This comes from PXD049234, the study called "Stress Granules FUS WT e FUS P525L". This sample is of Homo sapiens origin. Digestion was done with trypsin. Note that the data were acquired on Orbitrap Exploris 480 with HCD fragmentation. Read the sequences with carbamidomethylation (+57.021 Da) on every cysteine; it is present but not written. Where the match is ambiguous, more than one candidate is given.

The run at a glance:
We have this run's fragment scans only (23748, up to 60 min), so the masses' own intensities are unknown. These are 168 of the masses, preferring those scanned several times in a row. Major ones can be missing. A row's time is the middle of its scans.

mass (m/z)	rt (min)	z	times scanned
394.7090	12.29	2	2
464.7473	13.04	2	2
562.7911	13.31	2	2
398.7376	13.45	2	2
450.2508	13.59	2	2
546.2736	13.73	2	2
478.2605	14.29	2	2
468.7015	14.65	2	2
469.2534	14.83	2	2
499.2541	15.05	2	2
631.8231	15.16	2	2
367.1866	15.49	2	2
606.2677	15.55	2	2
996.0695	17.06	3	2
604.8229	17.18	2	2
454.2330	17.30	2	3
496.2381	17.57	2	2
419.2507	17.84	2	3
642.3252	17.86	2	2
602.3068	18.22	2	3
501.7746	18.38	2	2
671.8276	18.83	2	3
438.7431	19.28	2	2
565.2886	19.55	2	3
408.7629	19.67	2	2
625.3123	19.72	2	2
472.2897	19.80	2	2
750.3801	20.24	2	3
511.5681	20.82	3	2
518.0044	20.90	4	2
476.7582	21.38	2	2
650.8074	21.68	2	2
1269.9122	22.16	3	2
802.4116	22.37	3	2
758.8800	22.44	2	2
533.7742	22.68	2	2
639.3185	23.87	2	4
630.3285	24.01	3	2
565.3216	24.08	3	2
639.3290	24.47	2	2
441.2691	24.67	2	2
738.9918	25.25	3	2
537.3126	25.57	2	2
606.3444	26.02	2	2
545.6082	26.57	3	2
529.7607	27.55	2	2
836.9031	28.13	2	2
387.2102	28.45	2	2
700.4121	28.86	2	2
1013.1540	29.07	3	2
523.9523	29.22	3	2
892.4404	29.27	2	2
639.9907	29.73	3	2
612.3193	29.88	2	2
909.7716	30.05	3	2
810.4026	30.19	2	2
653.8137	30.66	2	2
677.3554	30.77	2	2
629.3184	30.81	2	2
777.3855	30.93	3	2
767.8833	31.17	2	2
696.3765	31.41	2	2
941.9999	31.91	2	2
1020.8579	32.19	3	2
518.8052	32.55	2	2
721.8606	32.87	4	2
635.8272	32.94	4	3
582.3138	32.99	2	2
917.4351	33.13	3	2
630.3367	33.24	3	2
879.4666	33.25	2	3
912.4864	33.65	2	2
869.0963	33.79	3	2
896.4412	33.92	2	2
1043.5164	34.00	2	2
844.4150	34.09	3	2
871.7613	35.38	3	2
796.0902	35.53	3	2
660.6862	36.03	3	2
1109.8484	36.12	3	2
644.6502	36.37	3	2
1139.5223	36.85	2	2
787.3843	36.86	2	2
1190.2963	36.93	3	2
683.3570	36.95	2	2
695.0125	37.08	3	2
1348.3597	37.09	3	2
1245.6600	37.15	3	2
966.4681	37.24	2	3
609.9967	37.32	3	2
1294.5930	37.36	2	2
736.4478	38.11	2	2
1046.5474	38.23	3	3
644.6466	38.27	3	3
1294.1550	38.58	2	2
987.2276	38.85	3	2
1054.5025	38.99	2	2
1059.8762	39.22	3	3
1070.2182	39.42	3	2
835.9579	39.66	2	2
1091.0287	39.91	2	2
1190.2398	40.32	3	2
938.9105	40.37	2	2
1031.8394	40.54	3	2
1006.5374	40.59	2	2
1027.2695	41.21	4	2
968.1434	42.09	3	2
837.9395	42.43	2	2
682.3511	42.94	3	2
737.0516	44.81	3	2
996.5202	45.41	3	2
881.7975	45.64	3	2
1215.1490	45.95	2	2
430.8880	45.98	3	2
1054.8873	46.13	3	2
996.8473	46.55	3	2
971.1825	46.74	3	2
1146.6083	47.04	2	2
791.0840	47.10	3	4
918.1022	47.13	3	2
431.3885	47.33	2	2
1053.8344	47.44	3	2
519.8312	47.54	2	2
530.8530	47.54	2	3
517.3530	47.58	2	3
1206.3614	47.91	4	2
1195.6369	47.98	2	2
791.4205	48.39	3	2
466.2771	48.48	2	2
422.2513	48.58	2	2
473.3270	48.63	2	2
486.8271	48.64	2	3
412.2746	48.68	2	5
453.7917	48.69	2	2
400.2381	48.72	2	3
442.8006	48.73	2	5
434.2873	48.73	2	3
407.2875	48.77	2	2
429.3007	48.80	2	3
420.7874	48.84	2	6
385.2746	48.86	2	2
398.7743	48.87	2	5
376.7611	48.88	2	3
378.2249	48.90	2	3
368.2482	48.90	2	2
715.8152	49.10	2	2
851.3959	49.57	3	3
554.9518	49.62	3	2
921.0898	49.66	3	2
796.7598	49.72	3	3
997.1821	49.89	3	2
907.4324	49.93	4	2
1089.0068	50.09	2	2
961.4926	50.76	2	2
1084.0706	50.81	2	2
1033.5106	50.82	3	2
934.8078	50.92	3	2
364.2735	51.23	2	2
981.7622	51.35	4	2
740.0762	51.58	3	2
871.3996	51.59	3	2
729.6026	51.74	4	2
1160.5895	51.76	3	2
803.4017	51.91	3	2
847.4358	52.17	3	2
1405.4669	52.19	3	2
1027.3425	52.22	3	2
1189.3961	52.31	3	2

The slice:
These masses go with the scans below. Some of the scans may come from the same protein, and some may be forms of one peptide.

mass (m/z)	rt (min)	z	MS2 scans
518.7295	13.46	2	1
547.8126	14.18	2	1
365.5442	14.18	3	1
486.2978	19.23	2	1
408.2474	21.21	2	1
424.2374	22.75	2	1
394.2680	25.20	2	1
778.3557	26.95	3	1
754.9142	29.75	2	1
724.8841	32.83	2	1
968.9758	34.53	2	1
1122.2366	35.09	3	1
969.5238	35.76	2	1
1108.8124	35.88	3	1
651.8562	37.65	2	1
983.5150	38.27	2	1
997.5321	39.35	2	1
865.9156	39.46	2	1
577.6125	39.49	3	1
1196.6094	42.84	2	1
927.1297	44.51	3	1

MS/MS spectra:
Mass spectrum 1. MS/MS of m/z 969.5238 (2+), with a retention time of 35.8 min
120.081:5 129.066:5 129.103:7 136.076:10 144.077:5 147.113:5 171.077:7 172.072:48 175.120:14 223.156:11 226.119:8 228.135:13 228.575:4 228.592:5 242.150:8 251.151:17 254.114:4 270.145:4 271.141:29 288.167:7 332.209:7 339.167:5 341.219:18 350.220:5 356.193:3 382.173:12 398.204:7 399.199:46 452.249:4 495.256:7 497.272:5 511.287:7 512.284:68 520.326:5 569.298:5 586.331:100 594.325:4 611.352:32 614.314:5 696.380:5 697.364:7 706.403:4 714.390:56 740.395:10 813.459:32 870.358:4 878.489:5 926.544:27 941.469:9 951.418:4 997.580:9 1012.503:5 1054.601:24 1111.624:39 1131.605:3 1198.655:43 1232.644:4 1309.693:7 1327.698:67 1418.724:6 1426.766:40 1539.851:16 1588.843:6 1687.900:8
Peak annotations:
147.113 → y1 +K
1131.605 → y11
1232.644 → y12 +T
1418.724 → y13 +W
1588.843 → y15 +GL
1687.900 → y16 +V
251.151 → b2 +HL
350.220 → b3 +V
520.326 → b5 +GL
706.403 → b6 +W
878.489 → b8 +TA
129.103 → y1-H2O
332.209 → b3-H2O
223.156 → a2
Candidate: HLVGLWTADNATATNLLK
Confidence: 0.90
Protein: DnaJ homolog subfamily C member 13 (DNAJC13, O75165)

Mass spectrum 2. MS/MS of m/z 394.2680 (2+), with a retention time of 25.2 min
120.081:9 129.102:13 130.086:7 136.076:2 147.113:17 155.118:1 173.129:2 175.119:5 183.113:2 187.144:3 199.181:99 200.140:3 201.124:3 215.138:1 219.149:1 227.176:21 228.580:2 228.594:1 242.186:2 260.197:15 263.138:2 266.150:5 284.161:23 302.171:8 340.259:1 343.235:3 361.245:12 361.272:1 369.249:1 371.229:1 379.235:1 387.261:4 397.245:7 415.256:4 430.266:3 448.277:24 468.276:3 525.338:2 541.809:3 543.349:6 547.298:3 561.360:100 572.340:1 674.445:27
Peak annotations:
147.113 → y1 +K
260.197 → y2 +L
361.245 → y3 +T
448.277 → y4 +S
561.360 → y5 +L
674.445 → y6 +I
227.176 → b2 +LI
340.259 → b3 +L
129.102 → y1-H2O
130.086 → y1-NH3
242.186 → y2-H2O
343.235 → y3-H2O
430.266 → y4-H2O
543.349 → y5-H2O
199.181 → a2
173.129 → int LS-CO
183.113 → int LS-H2O
187.144 → int TL-CO
201.124 → int LS
215.138 → int TL
284.161 → int LST-H2O
302.171 → int LST
415.256 → int ILST
Candidate: LILSTLK
Confidence: 0.50
Runners-up: ILLSTLK (0.50)
I/L variants: identical fragment masses.
Protein: Dynein axonemal assembly factor 5 (DNAAF5, Q86Y56) (or a close relative)

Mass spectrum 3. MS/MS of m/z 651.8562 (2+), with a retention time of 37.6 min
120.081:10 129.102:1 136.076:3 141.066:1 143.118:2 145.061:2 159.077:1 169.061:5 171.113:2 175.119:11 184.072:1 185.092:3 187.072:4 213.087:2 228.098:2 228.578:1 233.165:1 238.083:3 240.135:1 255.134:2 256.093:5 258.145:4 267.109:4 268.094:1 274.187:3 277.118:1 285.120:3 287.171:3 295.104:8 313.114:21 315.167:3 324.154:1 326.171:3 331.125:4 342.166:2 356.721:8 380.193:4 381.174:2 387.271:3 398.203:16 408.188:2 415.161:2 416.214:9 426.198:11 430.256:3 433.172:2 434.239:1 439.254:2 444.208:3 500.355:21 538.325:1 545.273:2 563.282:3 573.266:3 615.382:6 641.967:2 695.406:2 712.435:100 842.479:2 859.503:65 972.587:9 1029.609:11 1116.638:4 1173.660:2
Peak annotations:
175.119 → y1 +R
274.187 → y2 +V
387.271 → y3 +L
500.355 → y4 +L
615.382 → y5 +D
712.435 → y6 +P
356.721 → y6(2+)
859.503 → y7 +F
430.256 → y7(2+)
972.587 → y8 +L
1029.609 → y9 +G
1116.638 → y10 +S
1173.660 → y11 +G
187.072 → b2 +EG
331.125 → b4 +SG
444.208 → b5 +L
695.406 → y6-NH3
842.479 → y7-NH3
169.061 → b2-H2O
256.093 → b3-H2O
313.114 → b4-H2O
426.198 → b5-H2O
573.266 → b6-H2O
159.077 → a2
416.214 → a5
143.118 → int GL-CO
145.061 → int GS
171.113 → int GL
185.092 → int PD-CO
213.087 → int PD
240.135 → int SGL-H2O
258.145 → int SGL
315.167 → int GSGL
326.171 → int PDL
439.254 → int PDLL
538.325 → int PDLLV
120.081 → imm(F)
Candidate: EGSGLFPDLLVR
Confidence: 0.99
Protein: Dynein axonemal assembly factor 5 (DNAAF5, Q86Y56)

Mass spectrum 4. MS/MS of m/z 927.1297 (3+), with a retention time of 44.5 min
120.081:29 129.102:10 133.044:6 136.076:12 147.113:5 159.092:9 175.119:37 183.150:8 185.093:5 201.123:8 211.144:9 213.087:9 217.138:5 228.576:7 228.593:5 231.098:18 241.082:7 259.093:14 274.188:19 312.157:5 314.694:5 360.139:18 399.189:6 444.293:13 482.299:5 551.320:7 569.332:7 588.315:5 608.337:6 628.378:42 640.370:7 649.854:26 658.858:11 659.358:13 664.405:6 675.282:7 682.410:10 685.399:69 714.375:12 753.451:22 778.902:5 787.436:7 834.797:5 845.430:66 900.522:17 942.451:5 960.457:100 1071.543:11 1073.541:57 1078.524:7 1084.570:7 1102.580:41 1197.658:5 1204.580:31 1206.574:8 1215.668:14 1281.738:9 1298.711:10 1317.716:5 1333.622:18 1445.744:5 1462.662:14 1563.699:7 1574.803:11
Peak annotations:
175.119 → y1 +R
274.188 → y2 +V
444.293 → y4 +GL
628.378 → y6 +PS
314.694 → y6(2+)
685.399 → y7 +G
845.430 → y8 +C
960.457 → y9 +D
1073.541 → y10 +L
1204.580 → y11 +M
1333.622 → y12 +E
1462.662 → y13 +E
1563.699 → y14 +T
211.144 → b2 +LP
482.299 → b5 +LSA
569.332 → b6 +S
682.410 → b7 +L
753.451 → b8 +A
900.522 → b9 +F
1102.580 → b11 +SD
1215.668 → b12 +L
1445.744 → b14 +TE
1574.803 → b15 +E
942.451 → y9-H2O
551.320 → b6-H2O
664.405 → b7-H2O
1084.570 → b11-H2O
1197.658 → b12-H2O
1298.711 → b13-H2O
183.150 → a2
185.093 → int PS
201.123 → int LS
213.087 → int TE-H2O
231.098 → int TE
241.082 → int EE-H2O
259.093 → int EE
360.139 → int TEE
120.081 → imm(F)
133.044 → imm(C(cam))
Candidate: LPLSASLAFSDLTEEMLDCGPSGLVR with an M+1 precursor
Confidence: 0.99
Protein: Microtubule cross-linking factor 2 (MTCL2, O94964)

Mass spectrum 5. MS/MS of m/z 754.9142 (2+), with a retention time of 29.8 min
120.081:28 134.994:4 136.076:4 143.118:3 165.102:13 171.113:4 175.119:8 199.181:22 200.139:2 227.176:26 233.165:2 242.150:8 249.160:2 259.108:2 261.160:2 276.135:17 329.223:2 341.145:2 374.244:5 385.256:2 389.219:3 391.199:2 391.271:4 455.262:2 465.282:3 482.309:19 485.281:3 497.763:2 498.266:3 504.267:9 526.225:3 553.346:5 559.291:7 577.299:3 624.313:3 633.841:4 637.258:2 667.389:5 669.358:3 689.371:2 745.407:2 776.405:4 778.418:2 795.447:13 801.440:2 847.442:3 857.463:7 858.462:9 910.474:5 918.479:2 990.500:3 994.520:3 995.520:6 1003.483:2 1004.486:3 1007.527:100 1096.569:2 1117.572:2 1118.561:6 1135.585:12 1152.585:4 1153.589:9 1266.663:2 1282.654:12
Peak annotations:
175.119 → y1 +R
385.256 → y3 +PI
482.309 → y4 +P
553.346 → y5 +A
667.389 → y6 +N
795.447 → y7 +Q
910.474 → y8 +D
1007.527 → y9 +P
504.267 → y9(2+)
1135.585 → y10 +Q
1282.654 → y11 +F
227.176 → b2 +LL
374.244 → b3 +F
465.282 → y4-NH3
778.418 → y7-NH3
990.500 → y9-NH3
1117.572 → y10-H2O
1118.561 → y10-NH3
559.291 → y10-H2O(2+)
689.371 → y12-H2O(2+)
485.281 → b4-NH3
199.181 → a2
233.165 → int LF-CO
261.160 → int LF
276.135 → int FQ
341.145 → int QPD
389.219 → int LFQ
526.225 → int PDQNA
120.081 → imm(F)
Candidate: LLFQPDQNAPPIR
Confidence: 0.99
Protein: Kinesin-like protein KIF23 (KIF23, Q02241)

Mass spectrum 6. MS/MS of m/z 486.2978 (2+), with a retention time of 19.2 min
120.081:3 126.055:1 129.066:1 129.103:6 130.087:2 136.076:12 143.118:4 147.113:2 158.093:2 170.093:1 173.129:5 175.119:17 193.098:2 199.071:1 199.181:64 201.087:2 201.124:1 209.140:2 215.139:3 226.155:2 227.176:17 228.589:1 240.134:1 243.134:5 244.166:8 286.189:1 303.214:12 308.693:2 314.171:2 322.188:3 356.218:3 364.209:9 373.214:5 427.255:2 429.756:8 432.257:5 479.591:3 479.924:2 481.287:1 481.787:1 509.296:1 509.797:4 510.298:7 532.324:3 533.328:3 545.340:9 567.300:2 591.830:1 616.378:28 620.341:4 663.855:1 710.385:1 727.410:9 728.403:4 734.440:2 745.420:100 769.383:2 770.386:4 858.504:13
Peak annotations:
175.119 → y1 +R
303.214 → y2 +K
432.257 → y3 +E
545.340 → y4 +L
616.378 → y5 +A
308.693 → y5(2+)
745.420 → y6 +E
373.214 → y6(2+)
858.504 → y7 +I
429.756 → y7(2+)
227.176 → b2 +LI
356.218 → b3 +E
427.255 → b4 +A
158.093 → y1-NH3
286.189 → y2-NH3
727.410 → y6-H2O
364.209 → y6-H2O(2+)
199.181 → a2
201.087 → int EA
215.139 → int IE-CO
243.134 → int IE
314.171 → int IEA
Candidate: LIEALEKR
Confidence: 0.99
Protein: Kinesin-like protein KIF23 (KIF23, Q02241)

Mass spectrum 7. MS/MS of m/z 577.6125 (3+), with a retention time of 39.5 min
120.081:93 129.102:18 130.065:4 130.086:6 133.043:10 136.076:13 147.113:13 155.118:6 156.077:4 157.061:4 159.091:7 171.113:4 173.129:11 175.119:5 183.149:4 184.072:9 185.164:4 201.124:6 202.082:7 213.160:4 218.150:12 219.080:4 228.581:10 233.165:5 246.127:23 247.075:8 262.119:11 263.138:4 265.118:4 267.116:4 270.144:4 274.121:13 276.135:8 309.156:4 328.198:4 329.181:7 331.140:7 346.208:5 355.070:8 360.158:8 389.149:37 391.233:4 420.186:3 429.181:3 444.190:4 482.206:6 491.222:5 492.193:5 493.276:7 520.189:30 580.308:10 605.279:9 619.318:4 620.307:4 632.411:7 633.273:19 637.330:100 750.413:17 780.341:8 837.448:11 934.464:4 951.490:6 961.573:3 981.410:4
Peak annotations:
147.113 → y1 +K
218.150 → y2 +A
346.208 → y3 +Q
493.276 → y4 +F
580.308 → y5 +S
637.330 → y6 +G
750.413 → y7 +I
837.448 → y8 +S
951.490 → y9 +N
274.121 → b2 +CL
389.149 → b3 +D
520.189 → b4 +M
633.273 → b5 +I
780.341 → b6 +F
981.410 → b8 +NS
129.102 → y1-H2O
130.086 → y1-NH3
201.124 → y2-NH3
328.198 → y3-H2O
329.181 → y3-NH3
619.318 → y6-H2O
620.307 → y6-NH3
934.464 → y9-NH3
133.043 → a1
246.127 → a2
492.193 → a4
605.279 → a5
171.113 → int IG
184.072 → int NS-H2O
202.082 → int NS
219.080 → int DM-CO
247.075 → int DM
262.119 → int FN
276.135 → int FQ
360.158 → int LDM
420.186 → int GSFQ
120.081 → imm(F)
Candidate: CLDMIFNSIGSFQAK
Confidence: 0.99
Protein: Kinesin-like protein KIF23 (KIF23, Q02241)

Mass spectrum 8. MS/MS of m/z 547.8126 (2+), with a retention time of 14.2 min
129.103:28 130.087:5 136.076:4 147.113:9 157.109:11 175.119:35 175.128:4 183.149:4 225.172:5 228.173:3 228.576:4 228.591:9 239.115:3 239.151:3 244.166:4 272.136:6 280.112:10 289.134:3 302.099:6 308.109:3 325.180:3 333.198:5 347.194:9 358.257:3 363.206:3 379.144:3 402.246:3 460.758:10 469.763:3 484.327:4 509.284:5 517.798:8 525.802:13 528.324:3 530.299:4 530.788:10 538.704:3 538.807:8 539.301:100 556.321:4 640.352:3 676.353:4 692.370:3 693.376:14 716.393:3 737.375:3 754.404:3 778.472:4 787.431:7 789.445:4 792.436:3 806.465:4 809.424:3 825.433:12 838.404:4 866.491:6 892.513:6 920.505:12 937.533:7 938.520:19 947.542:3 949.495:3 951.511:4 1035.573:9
Peak annotations:
175.119 → y1 +R
402.246 → y3 +LN
539.301 → y4 +H
640.352 → y5 +T
754.404 → y6 +N
825.433 → y7 +A
938.520 → y8 +I
469.763 → y8(2+)
556.321 → b5
693.376 → b6 +H
347.194 → b6(2+)
806.465 → b7 +L
920.505 → b8 +N
460.758 → b8(2+)
157.109 → y1-H2O
272.136 → y2-NH3
737.375 → y6-NH3
676.353 → b6-NH3
789.445 → b7-NH3
528.324 → a5
778.472 → a7
892.513 → a8
538.807 → precursor-H2O(2+)
239.115 → int TH
Candidate: RIANTHLNR
Confidence: 0.99
Protein: Kinesin-like protein KIF23 (KIF23, Q02241)

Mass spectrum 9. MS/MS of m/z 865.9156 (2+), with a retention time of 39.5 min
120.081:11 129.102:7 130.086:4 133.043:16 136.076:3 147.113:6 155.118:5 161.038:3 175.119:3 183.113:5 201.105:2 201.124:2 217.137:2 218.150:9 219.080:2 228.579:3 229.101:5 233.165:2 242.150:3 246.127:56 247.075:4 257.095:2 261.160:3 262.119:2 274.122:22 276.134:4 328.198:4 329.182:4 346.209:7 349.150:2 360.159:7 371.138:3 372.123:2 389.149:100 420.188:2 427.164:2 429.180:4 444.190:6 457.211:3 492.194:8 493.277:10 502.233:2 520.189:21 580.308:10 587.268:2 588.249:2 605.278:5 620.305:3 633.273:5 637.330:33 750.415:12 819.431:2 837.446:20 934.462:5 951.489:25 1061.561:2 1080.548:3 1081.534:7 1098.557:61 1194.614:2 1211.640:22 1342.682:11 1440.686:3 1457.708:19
Same neutral mass as scan 7, in a different charge state and at about the same time. Shared peaks include that scan's y2, y3, y4, y5, y6, y7, y8 and y9.
Peak annotations:
147.113 → y1 +K
218.150 → y2 +A
346.209 → y3 +Q
493.277 → y4 +F
580.308 → y5 +S
637.330 → y6 +G
750.415 → y7 +I
837.446 → y8 +S
951.489 → y9 +N
1098.557 → y10 +F
1211.640 → y11 +I
1342.682 → y12 +M
1457.708 → y13 +D
274.122 → b2 +CL
389.149 → b3 +D
520.189 → b4 +M
633.273 → b5 +I
129.102 → y1-H2O
130.086 → y1-NH3
201.124 → y2-NH3
328.198 → y3-H2O
329.182 → y3-NH3
620.305 → y6-NH3
819.431 → y8-H2O
934.462 → y9-NH3
1080.548 → y10-H2O
1081.534 → y10-NH3
1194.614 → y11-NH3
1440.686 → y13-NH3
371.138 → b3-H2O
133.043 → a1
246.127 → a2
492.194 → a4
605.278 → a5
219.080 → int DM-CO
233.165 → int IF-CO
247.075 → int DM
261.160 → int IF
262.119 → int FN
276.134 → int FQ
349.150 → int FNS
360.159 → int LDM
420.188 → int GSFQ
120.081 → imm(F)
Candidate: CLDMIFNSIGSFQAK
Confidence: 0.99
Protein: Kinesin-like protein KIF23 (KIF23, Q02241)

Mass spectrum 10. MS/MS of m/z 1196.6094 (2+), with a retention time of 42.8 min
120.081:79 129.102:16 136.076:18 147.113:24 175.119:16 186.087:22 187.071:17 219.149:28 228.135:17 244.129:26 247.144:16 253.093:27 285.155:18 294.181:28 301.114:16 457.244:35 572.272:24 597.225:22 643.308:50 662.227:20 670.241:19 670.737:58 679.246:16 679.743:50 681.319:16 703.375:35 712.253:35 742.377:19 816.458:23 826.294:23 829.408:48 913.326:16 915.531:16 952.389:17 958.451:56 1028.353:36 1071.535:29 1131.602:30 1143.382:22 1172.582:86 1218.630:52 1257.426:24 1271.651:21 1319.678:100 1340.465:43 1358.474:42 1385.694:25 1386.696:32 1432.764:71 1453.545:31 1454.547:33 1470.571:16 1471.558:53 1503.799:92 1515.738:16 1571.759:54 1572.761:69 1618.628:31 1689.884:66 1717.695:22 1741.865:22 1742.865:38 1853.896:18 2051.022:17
Peak annotations:
175.119 → y1 +R
703.375 → y6
816.458 → y7 +L
915.531 → y8 +V
1131.602 → y10 +SE
1218.630 → y11 +S
1319.678 → y12 +T
1432.764 → y13 +L
1503.799 → y14 +A
244.129 → b3 +TAA
Candidate: TAAVSCLWALTSSEVLSAEQIR
Confidence: 0.90
Protein: Dynein axonemal assembly factor 5 (DNAAF5, Q86Y56)
Likely co-fragmented peptide: HDSEQDNSDNNTIFVQGLGENVTIESVADYFK/3 at m/z 1195.88, with y1 147.113, b2 253.093, y2 294.181, y3 457.244, y4 572.272, b5 597.225, y5 643.308, b6 712.253, y6 742.377, b7 826.294, y7 829.408, b8 913.326, y8 958.451, b9 1028.353, y9 1071.535, y10 1172.582, y11 1271.651, y12 1385.694, b13 1470.571, y14 1571.759, y16 1741.865

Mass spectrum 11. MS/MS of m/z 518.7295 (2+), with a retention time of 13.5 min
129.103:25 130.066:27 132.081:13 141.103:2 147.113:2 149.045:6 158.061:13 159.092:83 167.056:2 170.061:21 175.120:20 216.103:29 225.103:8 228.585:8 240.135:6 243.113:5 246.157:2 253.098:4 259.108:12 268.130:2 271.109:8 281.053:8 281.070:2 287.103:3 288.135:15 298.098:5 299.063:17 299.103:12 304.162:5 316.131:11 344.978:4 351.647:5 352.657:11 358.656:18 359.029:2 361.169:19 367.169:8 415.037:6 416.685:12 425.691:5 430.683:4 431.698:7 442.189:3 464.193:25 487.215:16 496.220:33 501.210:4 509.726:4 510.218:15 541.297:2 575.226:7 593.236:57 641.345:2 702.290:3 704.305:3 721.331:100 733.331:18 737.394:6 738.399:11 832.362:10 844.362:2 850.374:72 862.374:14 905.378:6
Peak annotations:
175.120 → y1 +R
304.162 → y2 +E
464.193 → y3 +C
593.236 → y4 +E
721.331 → y5 +K
361.169 → y5(2+)
850.374 → y6 +E
425.691 → y6(2+)
316.131 → b2 +WE
575.226 → y4-H2O
704.305 → y5-NH3
352.657 → y5-NH3(2+)
832.362 → y6-H2O
416.685 → y6-H2O(2+)
288.135 → a2
509.726 → precursor-H2O(2+)
510.218 → precursor-NH3(2+)
159.092 → imm(W)
Candidate: WEKECER
Confidence: 0.99
Protein: Kinesin-like protein KIF23 (KIF23, Q02241)

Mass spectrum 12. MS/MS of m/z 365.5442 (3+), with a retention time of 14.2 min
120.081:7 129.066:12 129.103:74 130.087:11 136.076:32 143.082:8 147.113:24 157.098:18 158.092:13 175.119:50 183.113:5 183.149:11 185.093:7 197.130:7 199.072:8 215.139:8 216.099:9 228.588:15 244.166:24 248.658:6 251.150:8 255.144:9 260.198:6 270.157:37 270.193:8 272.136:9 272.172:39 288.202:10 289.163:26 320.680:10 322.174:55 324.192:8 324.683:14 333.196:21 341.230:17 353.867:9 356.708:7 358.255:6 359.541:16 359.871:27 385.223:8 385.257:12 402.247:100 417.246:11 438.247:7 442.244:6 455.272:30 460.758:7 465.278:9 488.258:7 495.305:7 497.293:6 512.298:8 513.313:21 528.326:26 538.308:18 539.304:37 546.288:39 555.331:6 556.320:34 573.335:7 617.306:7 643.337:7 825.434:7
Same neutral mass as scan 8, in a different charge state and at about the same time. The peaks in common include scan 8's b5, b8(2+), y1, y3, y4 and y7.
Peak annotations:
175.119 → y1 +R
289.163 → y2 +N
402.247 → y3 +L
539.304 → y4 +H
270.157 → y4(2+)
320.680 → y5(2+) +T
825.434 → y7 +AN
270.193 → b2 +RI
341.230 → b3 +A
455.272 → b4 +N
556.320 → b5 +T
460.758 → b8(2+) +HLN
158.092 → y1-NH3
272.136 → y2-NH3
385.223 → y3-NH3
438.247 → b4-NH3
538.308 → b5-H2O
528.326 → a5
359.541 → precursor-H2O(3+)
359.871 → precursor-NH3(3+)
216.099 → int NT
251.150 → int HL
Candidate: RIANTHLNR
Confidence: 0.99
Protein: Kinesin-like protein KIF23 (KIF23, Q02241)

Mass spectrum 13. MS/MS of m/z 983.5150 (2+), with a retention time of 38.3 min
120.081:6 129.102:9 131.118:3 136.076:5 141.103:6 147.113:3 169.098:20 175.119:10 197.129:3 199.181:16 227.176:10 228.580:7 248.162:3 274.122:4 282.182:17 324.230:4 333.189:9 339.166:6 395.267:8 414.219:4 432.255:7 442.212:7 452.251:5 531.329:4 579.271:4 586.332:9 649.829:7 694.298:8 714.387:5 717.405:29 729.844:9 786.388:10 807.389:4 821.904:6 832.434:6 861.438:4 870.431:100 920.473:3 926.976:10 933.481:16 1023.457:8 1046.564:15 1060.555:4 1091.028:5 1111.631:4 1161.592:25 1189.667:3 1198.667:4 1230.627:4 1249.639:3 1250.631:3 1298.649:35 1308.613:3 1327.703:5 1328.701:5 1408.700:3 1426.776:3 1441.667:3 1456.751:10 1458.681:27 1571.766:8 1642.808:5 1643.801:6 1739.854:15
Peak annotations:
175.119 → y1 +R
333.189 → y3 +GT
432.255 → y4 +V
531.329 → y5 +V
717.405 → y6 +W
832.434 → y7 +D
933.481 → y8 +T
1046.564 → y9 +I
1161.592 → y10 +D
1298.649 → y11 +H
649.829 → y11(2+)
1458.681 → y12 +C
729.844 → y12(2+)
1571.766 → y13 +L
786.388 → y13(2+)
1642.808 → y14 +A
821.904 → y14(2+)
1739.854 → y15 +P
870.431 → y15(2+)
926.976 → y16(2+) +L
227.176 → b2 +IL
324.230 → b3 +P
395.267 → b4 +A
920.473 → b8
1441.667 → y12-NH3
199.181 → a2
141.103 → int PA-CO
169.098 → int PA
274.122 → int LC
282.182 → int LPA
442.212 → int PALC
579.271 → int PALCH
694.298 → int PALCHD
1643.801 → y14 isotope
Candidate: ILPALCHDITDWVVGTR
Confidence: 0.99
Protein: Dynein axonemal assembly factor 5 (DNAAF5, Q86Y56)

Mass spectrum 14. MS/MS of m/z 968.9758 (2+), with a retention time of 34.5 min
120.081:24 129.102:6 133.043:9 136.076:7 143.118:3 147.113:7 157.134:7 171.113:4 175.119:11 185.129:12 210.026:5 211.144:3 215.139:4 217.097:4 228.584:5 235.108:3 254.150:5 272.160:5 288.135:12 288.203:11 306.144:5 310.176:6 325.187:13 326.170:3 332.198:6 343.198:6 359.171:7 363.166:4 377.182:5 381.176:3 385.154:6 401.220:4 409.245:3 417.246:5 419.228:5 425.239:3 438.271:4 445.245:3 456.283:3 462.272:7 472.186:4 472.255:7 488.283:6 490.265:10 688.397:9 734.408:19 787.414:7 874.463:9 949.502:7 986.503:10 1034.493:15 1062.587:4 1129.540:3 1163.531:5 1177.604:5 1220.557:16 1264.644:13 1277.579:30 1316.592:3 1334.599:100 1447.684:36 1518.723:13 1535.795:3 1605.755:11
Peak annotations:
175.119 → y1 +R
288.203 → y2 +L
417.246 → y3 +E
488.283 → y4 +A
688.397 → y6 +SL
874.463 → y8 +GE
1034.493 → y9 +C
1163.531 → y10 +E
1220.557 → y11 +G
1277.579 → y12 +G
1334.599 → y13 +G
1447.684 → y14 +L
1518.723 → y15 +A
1605.755 → y16 +S
185.129 → b2 +LA
332.198 → b3 +F
419.228 → b4 +S
490.265 → b5 +A
1316.592 → y13-H2O
401.220 → b4-H2O
472.255 → b5-H2O
157.134 → a2
462.272 → a5
143.118 → int LG-CO
171.113 → int LG
217.097 → int FS-H2O
235.108 → int FS
254.150 → int SAL-H2O
272.160 → int SAL
288.135 → int AFS-H2O
306.144 → int AFS
377.182 → int AFSA
120.081 → imm(F)
133.043 → imm(C(cam))
Candidate: LAFSALGGGECGESLAELR
Confidence: 0.99
Protein: Microtubule cross-linking factor 2 (MTCL2, O94964)

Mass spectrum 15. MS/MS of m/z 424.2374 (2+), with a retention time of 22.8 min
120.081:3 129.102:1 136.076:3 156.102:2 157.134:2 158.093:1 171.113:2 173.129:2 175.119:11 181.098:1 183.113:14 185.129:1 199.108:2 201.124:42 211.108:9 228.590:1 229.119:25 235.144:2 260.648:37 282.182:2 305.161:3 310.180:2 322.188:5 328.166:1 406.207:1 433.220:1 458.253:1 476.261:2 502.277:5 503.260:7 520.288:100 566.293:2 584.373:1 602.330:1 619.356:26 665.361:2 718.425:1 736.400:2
Peak annotations:
175.119 → y1 +R
322.188 → y2 +F
520.288 → y4 +PT
260.648 → y4(2+)
619.356 → y5 +V
310.180 → y5(2+)
718.425 → y6 +V
229.119 → b2 +EV
158.093 → y1-NH3
305.161 → y2-NH3
406.207 → y3-NH3
502.277 → y4-H2O
503.260 → y4-NH3
602.330 → y5-NH3
211.108 → b2-H2O
201.124 → a2
171.113 → int PT-CO
181.098 → int PT-H2O
199.108 → int PT
120.081 → imm(F)
Candidate: EVVPTFR
Confidence: 0.99
Protein: Kinesin-like protein KIF23 (KIF23, Q02241)

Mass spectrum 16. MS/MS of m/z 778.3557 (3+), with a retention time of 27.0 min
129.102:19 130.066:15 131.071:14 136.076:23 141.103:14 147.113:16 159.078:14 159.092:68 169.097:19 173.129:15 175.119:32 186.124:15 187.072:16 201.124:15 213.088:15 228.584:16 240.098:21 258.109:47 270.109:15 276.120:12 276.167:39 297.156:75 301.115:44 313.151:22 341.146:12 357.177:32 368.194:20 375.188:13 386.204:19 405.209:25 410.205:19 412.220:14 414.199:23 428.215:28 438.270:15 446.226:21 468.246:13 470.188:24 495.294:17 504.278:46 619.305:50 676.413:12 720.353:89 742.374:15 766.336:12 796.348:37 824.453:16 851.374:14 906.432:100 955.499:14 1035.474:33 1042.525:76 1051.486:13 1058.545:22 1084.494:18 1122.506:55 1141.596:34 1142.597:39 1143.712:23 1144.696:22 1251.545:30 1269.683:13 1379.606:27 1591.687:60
Peak annotations:
175.119 → y1 +R
276.167 → y2 +T
405.209 → y3 +E
504.278 → y4 +V
619.305 → y5 +D
720.353 → y6 +T
906.432 → y7 +W
1035.474 → y8 +E
1122.506 → y9 +S
1251.545 → y10 +E
1379.606 → y12 +GA
1591.687 → y14 +PD
796.348 → y14(2+)
276.120 → b3 +SST
375.188 → b4 +V
446.226 → b5 +A
742.374 → b8 +PAQ
851.374 → y15-H2O(2+)
258.109 → b3-H2O
357.177 → b4-H2O
428.215 → b5-H2O
141.103 → int AP-CO
169.097 → int AP
173.129 → int TV-CO
201.124 → int TV
213.088 → int PD
270.109 → int PDG
297.156 → int PAQ
341.146 → int QPD
368.194 → int APAQ
470.188 → int PDGAE
159.092 → imm(W)
Candidate: SSTVAPAQPDGAESEWTDVETR
Confidence: 0.99
Protein: Kinesin-like protein KIF23 (KIF23, Q02241)

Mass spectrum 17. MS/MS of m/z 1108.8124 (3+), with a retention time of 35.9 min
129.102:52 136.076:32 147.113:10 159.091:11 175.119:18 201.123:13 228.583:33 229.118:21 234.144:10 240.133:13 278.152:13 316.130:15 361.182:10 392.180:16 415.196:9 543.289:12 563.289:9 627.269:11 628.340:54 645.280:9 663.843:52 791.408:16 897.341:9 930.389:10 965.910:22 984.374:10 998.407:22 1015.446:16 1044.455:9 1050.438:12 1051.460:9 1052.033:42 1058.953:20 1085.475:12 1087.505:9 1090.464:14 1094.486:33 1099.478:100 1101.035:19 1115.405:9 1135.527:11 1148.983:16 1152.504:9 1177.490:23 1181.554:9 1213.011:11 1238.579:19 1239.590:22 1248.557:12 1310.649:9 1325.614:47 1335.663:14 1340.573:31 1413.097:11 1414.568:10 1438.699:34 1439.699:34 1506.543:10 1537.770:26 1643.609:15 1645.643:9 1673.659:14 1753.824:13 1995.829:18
Peak annotations:
147.113 → y1 +K
278.152 → y2 +M
897.341 → y8
984.374 → y9 +S
1115.405 → y10 +M
1506.543 → y13 +DFE
1643.609 → y14 +H
1995.829 → y18
998.407 → y18(2+)
1148.983 → y21(2+) +PGF
1177.490 → y22(2+) +G
1213.011 → y23(2+) +A
1340.573 → y26(2+) +PSA
229.118 → b2 +LD
645.280 → b8
129.102 → y1-H2O
627.269 → b8-H2O
201.123 → a2
240.133 → int PAA
Candidate: LDGGSAGSPSAAGPGFPAALHDFEMSGNMSDDMK
Confidence: 0.90
Protein: Microtubule cross-linking factor 2 (MTCL2, O94964)

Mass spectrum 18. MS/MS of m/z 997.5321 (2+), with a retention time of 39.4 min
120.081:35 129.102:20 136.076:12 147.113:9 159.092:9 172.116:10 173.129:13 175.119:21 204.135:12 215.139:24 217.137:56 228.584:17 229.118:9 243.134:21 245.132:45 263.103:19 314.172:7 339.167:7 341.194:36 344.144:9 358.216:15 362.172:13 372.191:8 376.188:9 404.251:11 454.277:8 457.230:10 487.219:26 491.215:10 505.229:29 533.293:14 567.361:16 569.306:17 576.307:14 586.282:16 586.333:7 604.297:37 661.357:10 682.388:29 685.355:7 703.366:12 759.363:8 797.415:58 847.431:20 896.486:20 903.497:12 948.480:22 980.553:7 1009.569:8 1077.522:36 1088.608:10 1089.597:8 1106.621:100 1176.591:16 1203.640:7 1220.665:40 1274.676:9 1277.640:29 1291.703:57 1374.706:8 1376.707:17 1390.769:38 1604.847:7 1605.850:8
Peak annotations:
147.113 → y1 +K
204.135 → y2 +G
341.194 → y3 +H
454.277 → y4 +I
567.361 → y5 +L
682.388 → y6 +D
797.415 → y7 +N[Deamidated]
896.486 → y8 +V
1009.569 → y9 +L
1106.621 → y10 +P
1220.665 → y11 +N
1291.703 → y12 +A
1390.769 → y13 +V
243.134 → b2 +EL
505.229 → b4 +FD
604.297 → b5 +V
703.366 → b6 +V
129.102 → y1-H2O
1088.608 → y10-H2O
1089.597 → y10-NH3
1203.640 → y11-NH3
1274.676 → y12-NH3
372.191 → b3-H2O
487.219 → b4-H2O
586.282 → b5-H2O
685.355 → b6-H2O
215.139 → a2
576.307 → a5
229.118 → int DL
263.103 → int FD
314.172 → int DVV
344.144 → int N[Deamidated]DL
362.172 → int FDV
376.188 → int LFD
457.230 → int N[Deamidated]DLI
120.081 → imm(F)
Candidate: ELFDVVANPLVN[Deamidated]DLIHGK
Confidence: 0.99
Protein: Kinesin-like protein KIF23 (KIF23, Q02241)

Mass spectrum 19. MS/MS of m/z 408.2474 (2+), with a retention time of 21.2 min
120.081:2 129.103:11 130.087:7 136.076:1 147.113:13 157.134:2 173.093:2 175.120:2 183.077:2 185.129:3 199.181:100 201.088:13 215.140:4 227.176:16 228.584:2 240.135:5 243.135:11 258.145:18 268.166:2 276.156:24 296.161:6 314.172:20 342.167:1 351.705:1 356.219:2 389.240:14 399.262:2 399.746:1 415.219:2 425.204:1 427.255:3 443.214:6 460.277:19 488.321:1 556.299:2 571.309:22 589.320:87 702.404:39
Compared with scan 6, this peptide measures about 156.10 Da lighter. The peaks in common include scan 6's b2, b3 and b4. Moved by the same mass: scan 6's y2 to 147.113 (y1 here), y3 to 276.156 (y2 here), y4 to 389.240 (y3 here), y5 to 460.277 (y4 here), y6 to 589.320 (y5 here).
Peak annotations:
147.113 → y1 +K
276.156 → y2 +E
389.240 → y3 +L
460.277 → y4 +A
589.320 → y5 +E
702.404 → y6 +I
351.705 → y6(2+)
227.176 → b2 +LI
356.219 → b3 +E
427.255 → b4 +A
129.103 → y1-H2O
130.087 → y1-NH3
258.145 → y2-H2O
571.309 → y5-H2O
199.181 → a2
399.262 → a4
157.134 → int AL-CO
173.093 → int EA-CO
183.077 → int EA-H2O
185.129 → int AL
201.088 → int EA
215.140 → int IE-CO
243.135 → int IE
296.161 → int IEA-H2O
314.172 → int IEA
443.214 → int EALE
Candidate: LIEALEK
Confidence: 0.95
Protein: Kinesin-like protein KIF23 (KIF23, Q02241) (or a close relative)

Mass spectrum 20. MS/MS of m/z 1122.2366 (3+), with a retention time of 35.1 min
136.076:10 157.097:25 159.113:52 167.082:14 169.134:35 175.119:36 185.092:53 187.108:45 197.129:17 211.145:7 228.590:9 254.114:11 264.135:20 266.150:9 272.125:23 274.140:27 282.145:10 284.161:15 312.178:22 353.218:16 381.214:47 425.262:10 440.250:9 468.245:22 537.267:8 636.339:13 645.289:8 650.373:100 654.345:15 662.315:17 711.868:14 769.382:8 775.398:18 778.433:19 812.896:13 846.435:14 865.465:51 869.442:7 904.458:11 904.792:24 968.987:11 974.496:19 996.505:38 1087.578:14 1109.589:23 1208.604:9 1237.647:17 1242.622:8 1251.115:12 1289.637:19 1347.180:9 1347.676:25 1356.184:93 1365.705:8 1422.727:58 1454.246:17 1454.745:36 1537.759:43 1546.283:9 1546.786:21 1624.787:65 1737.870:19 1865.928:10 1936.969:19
Peak annotations:
175.119 → y1 +R
312.178 → y2 +H
425.262 → y3 +L
650.373 → y5 +PQ
778.433 → y6 +Q
865.465 → y7 +S
996.505 → y8 +M
1109.589 → y9 +L
1237.647 → y10 +Q
1365.705 → y11 +Q
1422.727 → y12 +G
711.868 → y12(2+)
1537.759 → y13 +N[Deamidated]
769.382 → y13(2+)
1624.787 → y14 +S
812.896 → y14(2+)
1737.870 → y15 +I
869.442 → y15(2+)
1865.928 → y16 +Q
1936.969 → y17 +A
968.987 → y17(2+)
1251.115 → y22(2+)
1356.184 → y24(2+) +PL
1454.246 → y26(2+) +PV
1546.283 → y28(2+) +PS
187.108 → b2 +SV
274.140 → b3 +S
654.345 → b7
1347.180 → y24-H2O(2+)
537.267 → b6-H2O
636.339 → b7-H2O
159.113 → a2
157.097 → int SP-CO
167.082 → int SP-H2O
169.134 → int PV-CO
185.092 → int SP
197.129 → int PV
211.145 → int PL
254.114 → int SPS-H2O
264.135 → int PSP-H2O
266.150 → int VSP-H2O
272.125 → int SPS
282.145 → int PSP
284.161 → int VSP
381.214 → int PSPV
662.315 → int PLSSNY
136.076 → imm(Y)
1347.676 → y24-H2O(2+) isotope
1454.745 → y26(2+) isotope
1546.786 → y28(2+) isotope
Candidate: SVSPSPVPLSSNYIAQISN[Deamidated]GQQLMSQPQLHR
Confidence: 0.99
Protein: Kinesin-like protein KIF23 (KIF23, Q02241)

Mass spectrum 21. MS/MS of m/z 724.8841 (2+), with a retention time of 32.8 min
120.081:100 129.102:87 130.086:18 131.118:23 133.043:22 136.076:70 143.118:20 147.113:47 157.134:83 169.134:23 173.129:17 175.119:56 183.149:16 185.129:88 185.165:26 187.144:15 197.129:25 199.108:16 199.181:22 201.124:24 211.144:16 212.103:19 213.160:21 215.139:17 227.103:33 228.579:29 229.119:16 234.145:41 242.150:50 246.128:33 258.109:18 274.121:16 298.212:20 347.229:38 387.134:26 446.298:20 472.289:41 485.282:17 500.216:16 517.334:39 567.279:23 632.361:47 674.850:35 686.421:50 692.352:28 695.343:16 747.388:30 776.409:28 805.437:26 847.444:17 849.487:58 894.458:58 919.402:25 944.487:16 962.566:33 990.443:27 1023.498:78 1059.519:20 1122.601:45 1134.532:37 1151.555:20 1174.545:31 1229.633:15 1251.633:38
Peak annotations:
147.113 → y1 +K
234.145 → y2 +S
347.229 → y3 +L
446.298 → y4 +V
517.334 → y5 +A
632.361 → y6 +N[Deamidated]
747.388 → y7 +D
894.458 → y8 +F
1023.498 → y9 +E
1151.555 → y10 +Q
185.129 → b2 +AL
298.212 → b3 +L
129.102 → y1-H2O
130.086 → y1-NH3
1134.532 → y10-NH3
567.279 → y10-H2O(2+)
157.134 → a2
120.081 → imm(F)
Candidate: ALLQEFDN[Deamidated]AVLSK
Confidence: 0.99
Protein: Kinesin-like protein KIF23 (KIF23, Q02241)

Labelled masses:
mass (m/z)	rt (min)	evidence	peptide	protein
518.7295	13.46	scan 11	WEKECER	KIF23
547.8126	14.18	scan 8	RIANTHLNR	KIF23
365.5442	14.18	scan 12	RIANTHLNR	KIF23
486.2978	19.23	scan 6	LIEALEKR	KIF23
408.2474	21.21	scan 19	LIEALEK	KIF23 (or a close relative)
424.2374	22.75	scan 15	EVVPTFR	KIF23
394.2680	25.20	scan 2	LILSTLK (I or L uncertain)	DNAAF5 (or a close relative)
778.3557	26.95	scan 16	SSTVAPAQPDGAESEWTDVETR	KIF23
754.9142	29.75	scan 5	LLFQPDQNAPPIR	KIF23
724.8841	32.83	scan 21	ALLQEFDN[Deamidated]AVLSK	KIF23
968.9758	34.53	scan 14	LAFSALGGGECGESLAELR	MTCL2
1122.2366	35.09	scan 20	SVSPSPVPLSSNYIAQISN[Deamidated]GQQLMSQPQLHR	KIF23
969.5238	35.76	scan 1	HLVGLWTADNATATNLLK	DNAJC13
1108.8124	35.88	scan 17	LDGGSAGSPSAAGPGFPAALHDFEMSGNMSDDMK	MTCL2
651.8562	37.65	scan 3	EGSGLFPDLLVR	DNAAF5
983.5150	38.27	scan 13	ILPALCHDITDWVVGTR	DNAAF5
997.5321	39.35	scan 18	ELFDVVANPLVN[Deamidated]DLIHGK	KIF23
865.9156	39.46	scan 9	CLDMIFNSIGSFQAK	KIF23
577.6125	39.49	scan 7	CLDMIFNSIGSFQAK	KIF23
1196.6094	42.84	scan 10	TAAVSCLWALTSSEVLSAEQIR	DNAAF5
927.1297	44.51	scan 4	LPLSASLAFSDLTEEMLDCGPSGLVR with an M+1 precursor	MTCL2

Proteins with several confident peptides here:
- Scans 2, 3, 10 and 13: 4 peptides of Dynein axonemal assembly factor 5 (DNAAF5, Q86Y56). These scans cover residues 360-376, 439-445, 675-696 and 815-826 of its 855 residues. 1 of the peptides could also come from a close relative.
- Scans 4, 14 and 17: 3 peptides of Microtubule cross-linking factor 2 (MTCL2, O94964). These scans cover residues 191-216, 495-513 and 1313-1346 of its 1661 residues.
- Scans 5, 6, 7, 8, 9, 11, 12, 15, 16, 18, 19, 20 and 21: 11 peptides of Kinesin-like protein KIF23 (KIF23, Q02241). These scans cover residues 87-104, 135-149, 288-296, 497-504, 524-536, 625-631, 682-712, 775-781, 794-806 and 911-932 of its 960 residues. 1 of the peptides could also come from a close relative.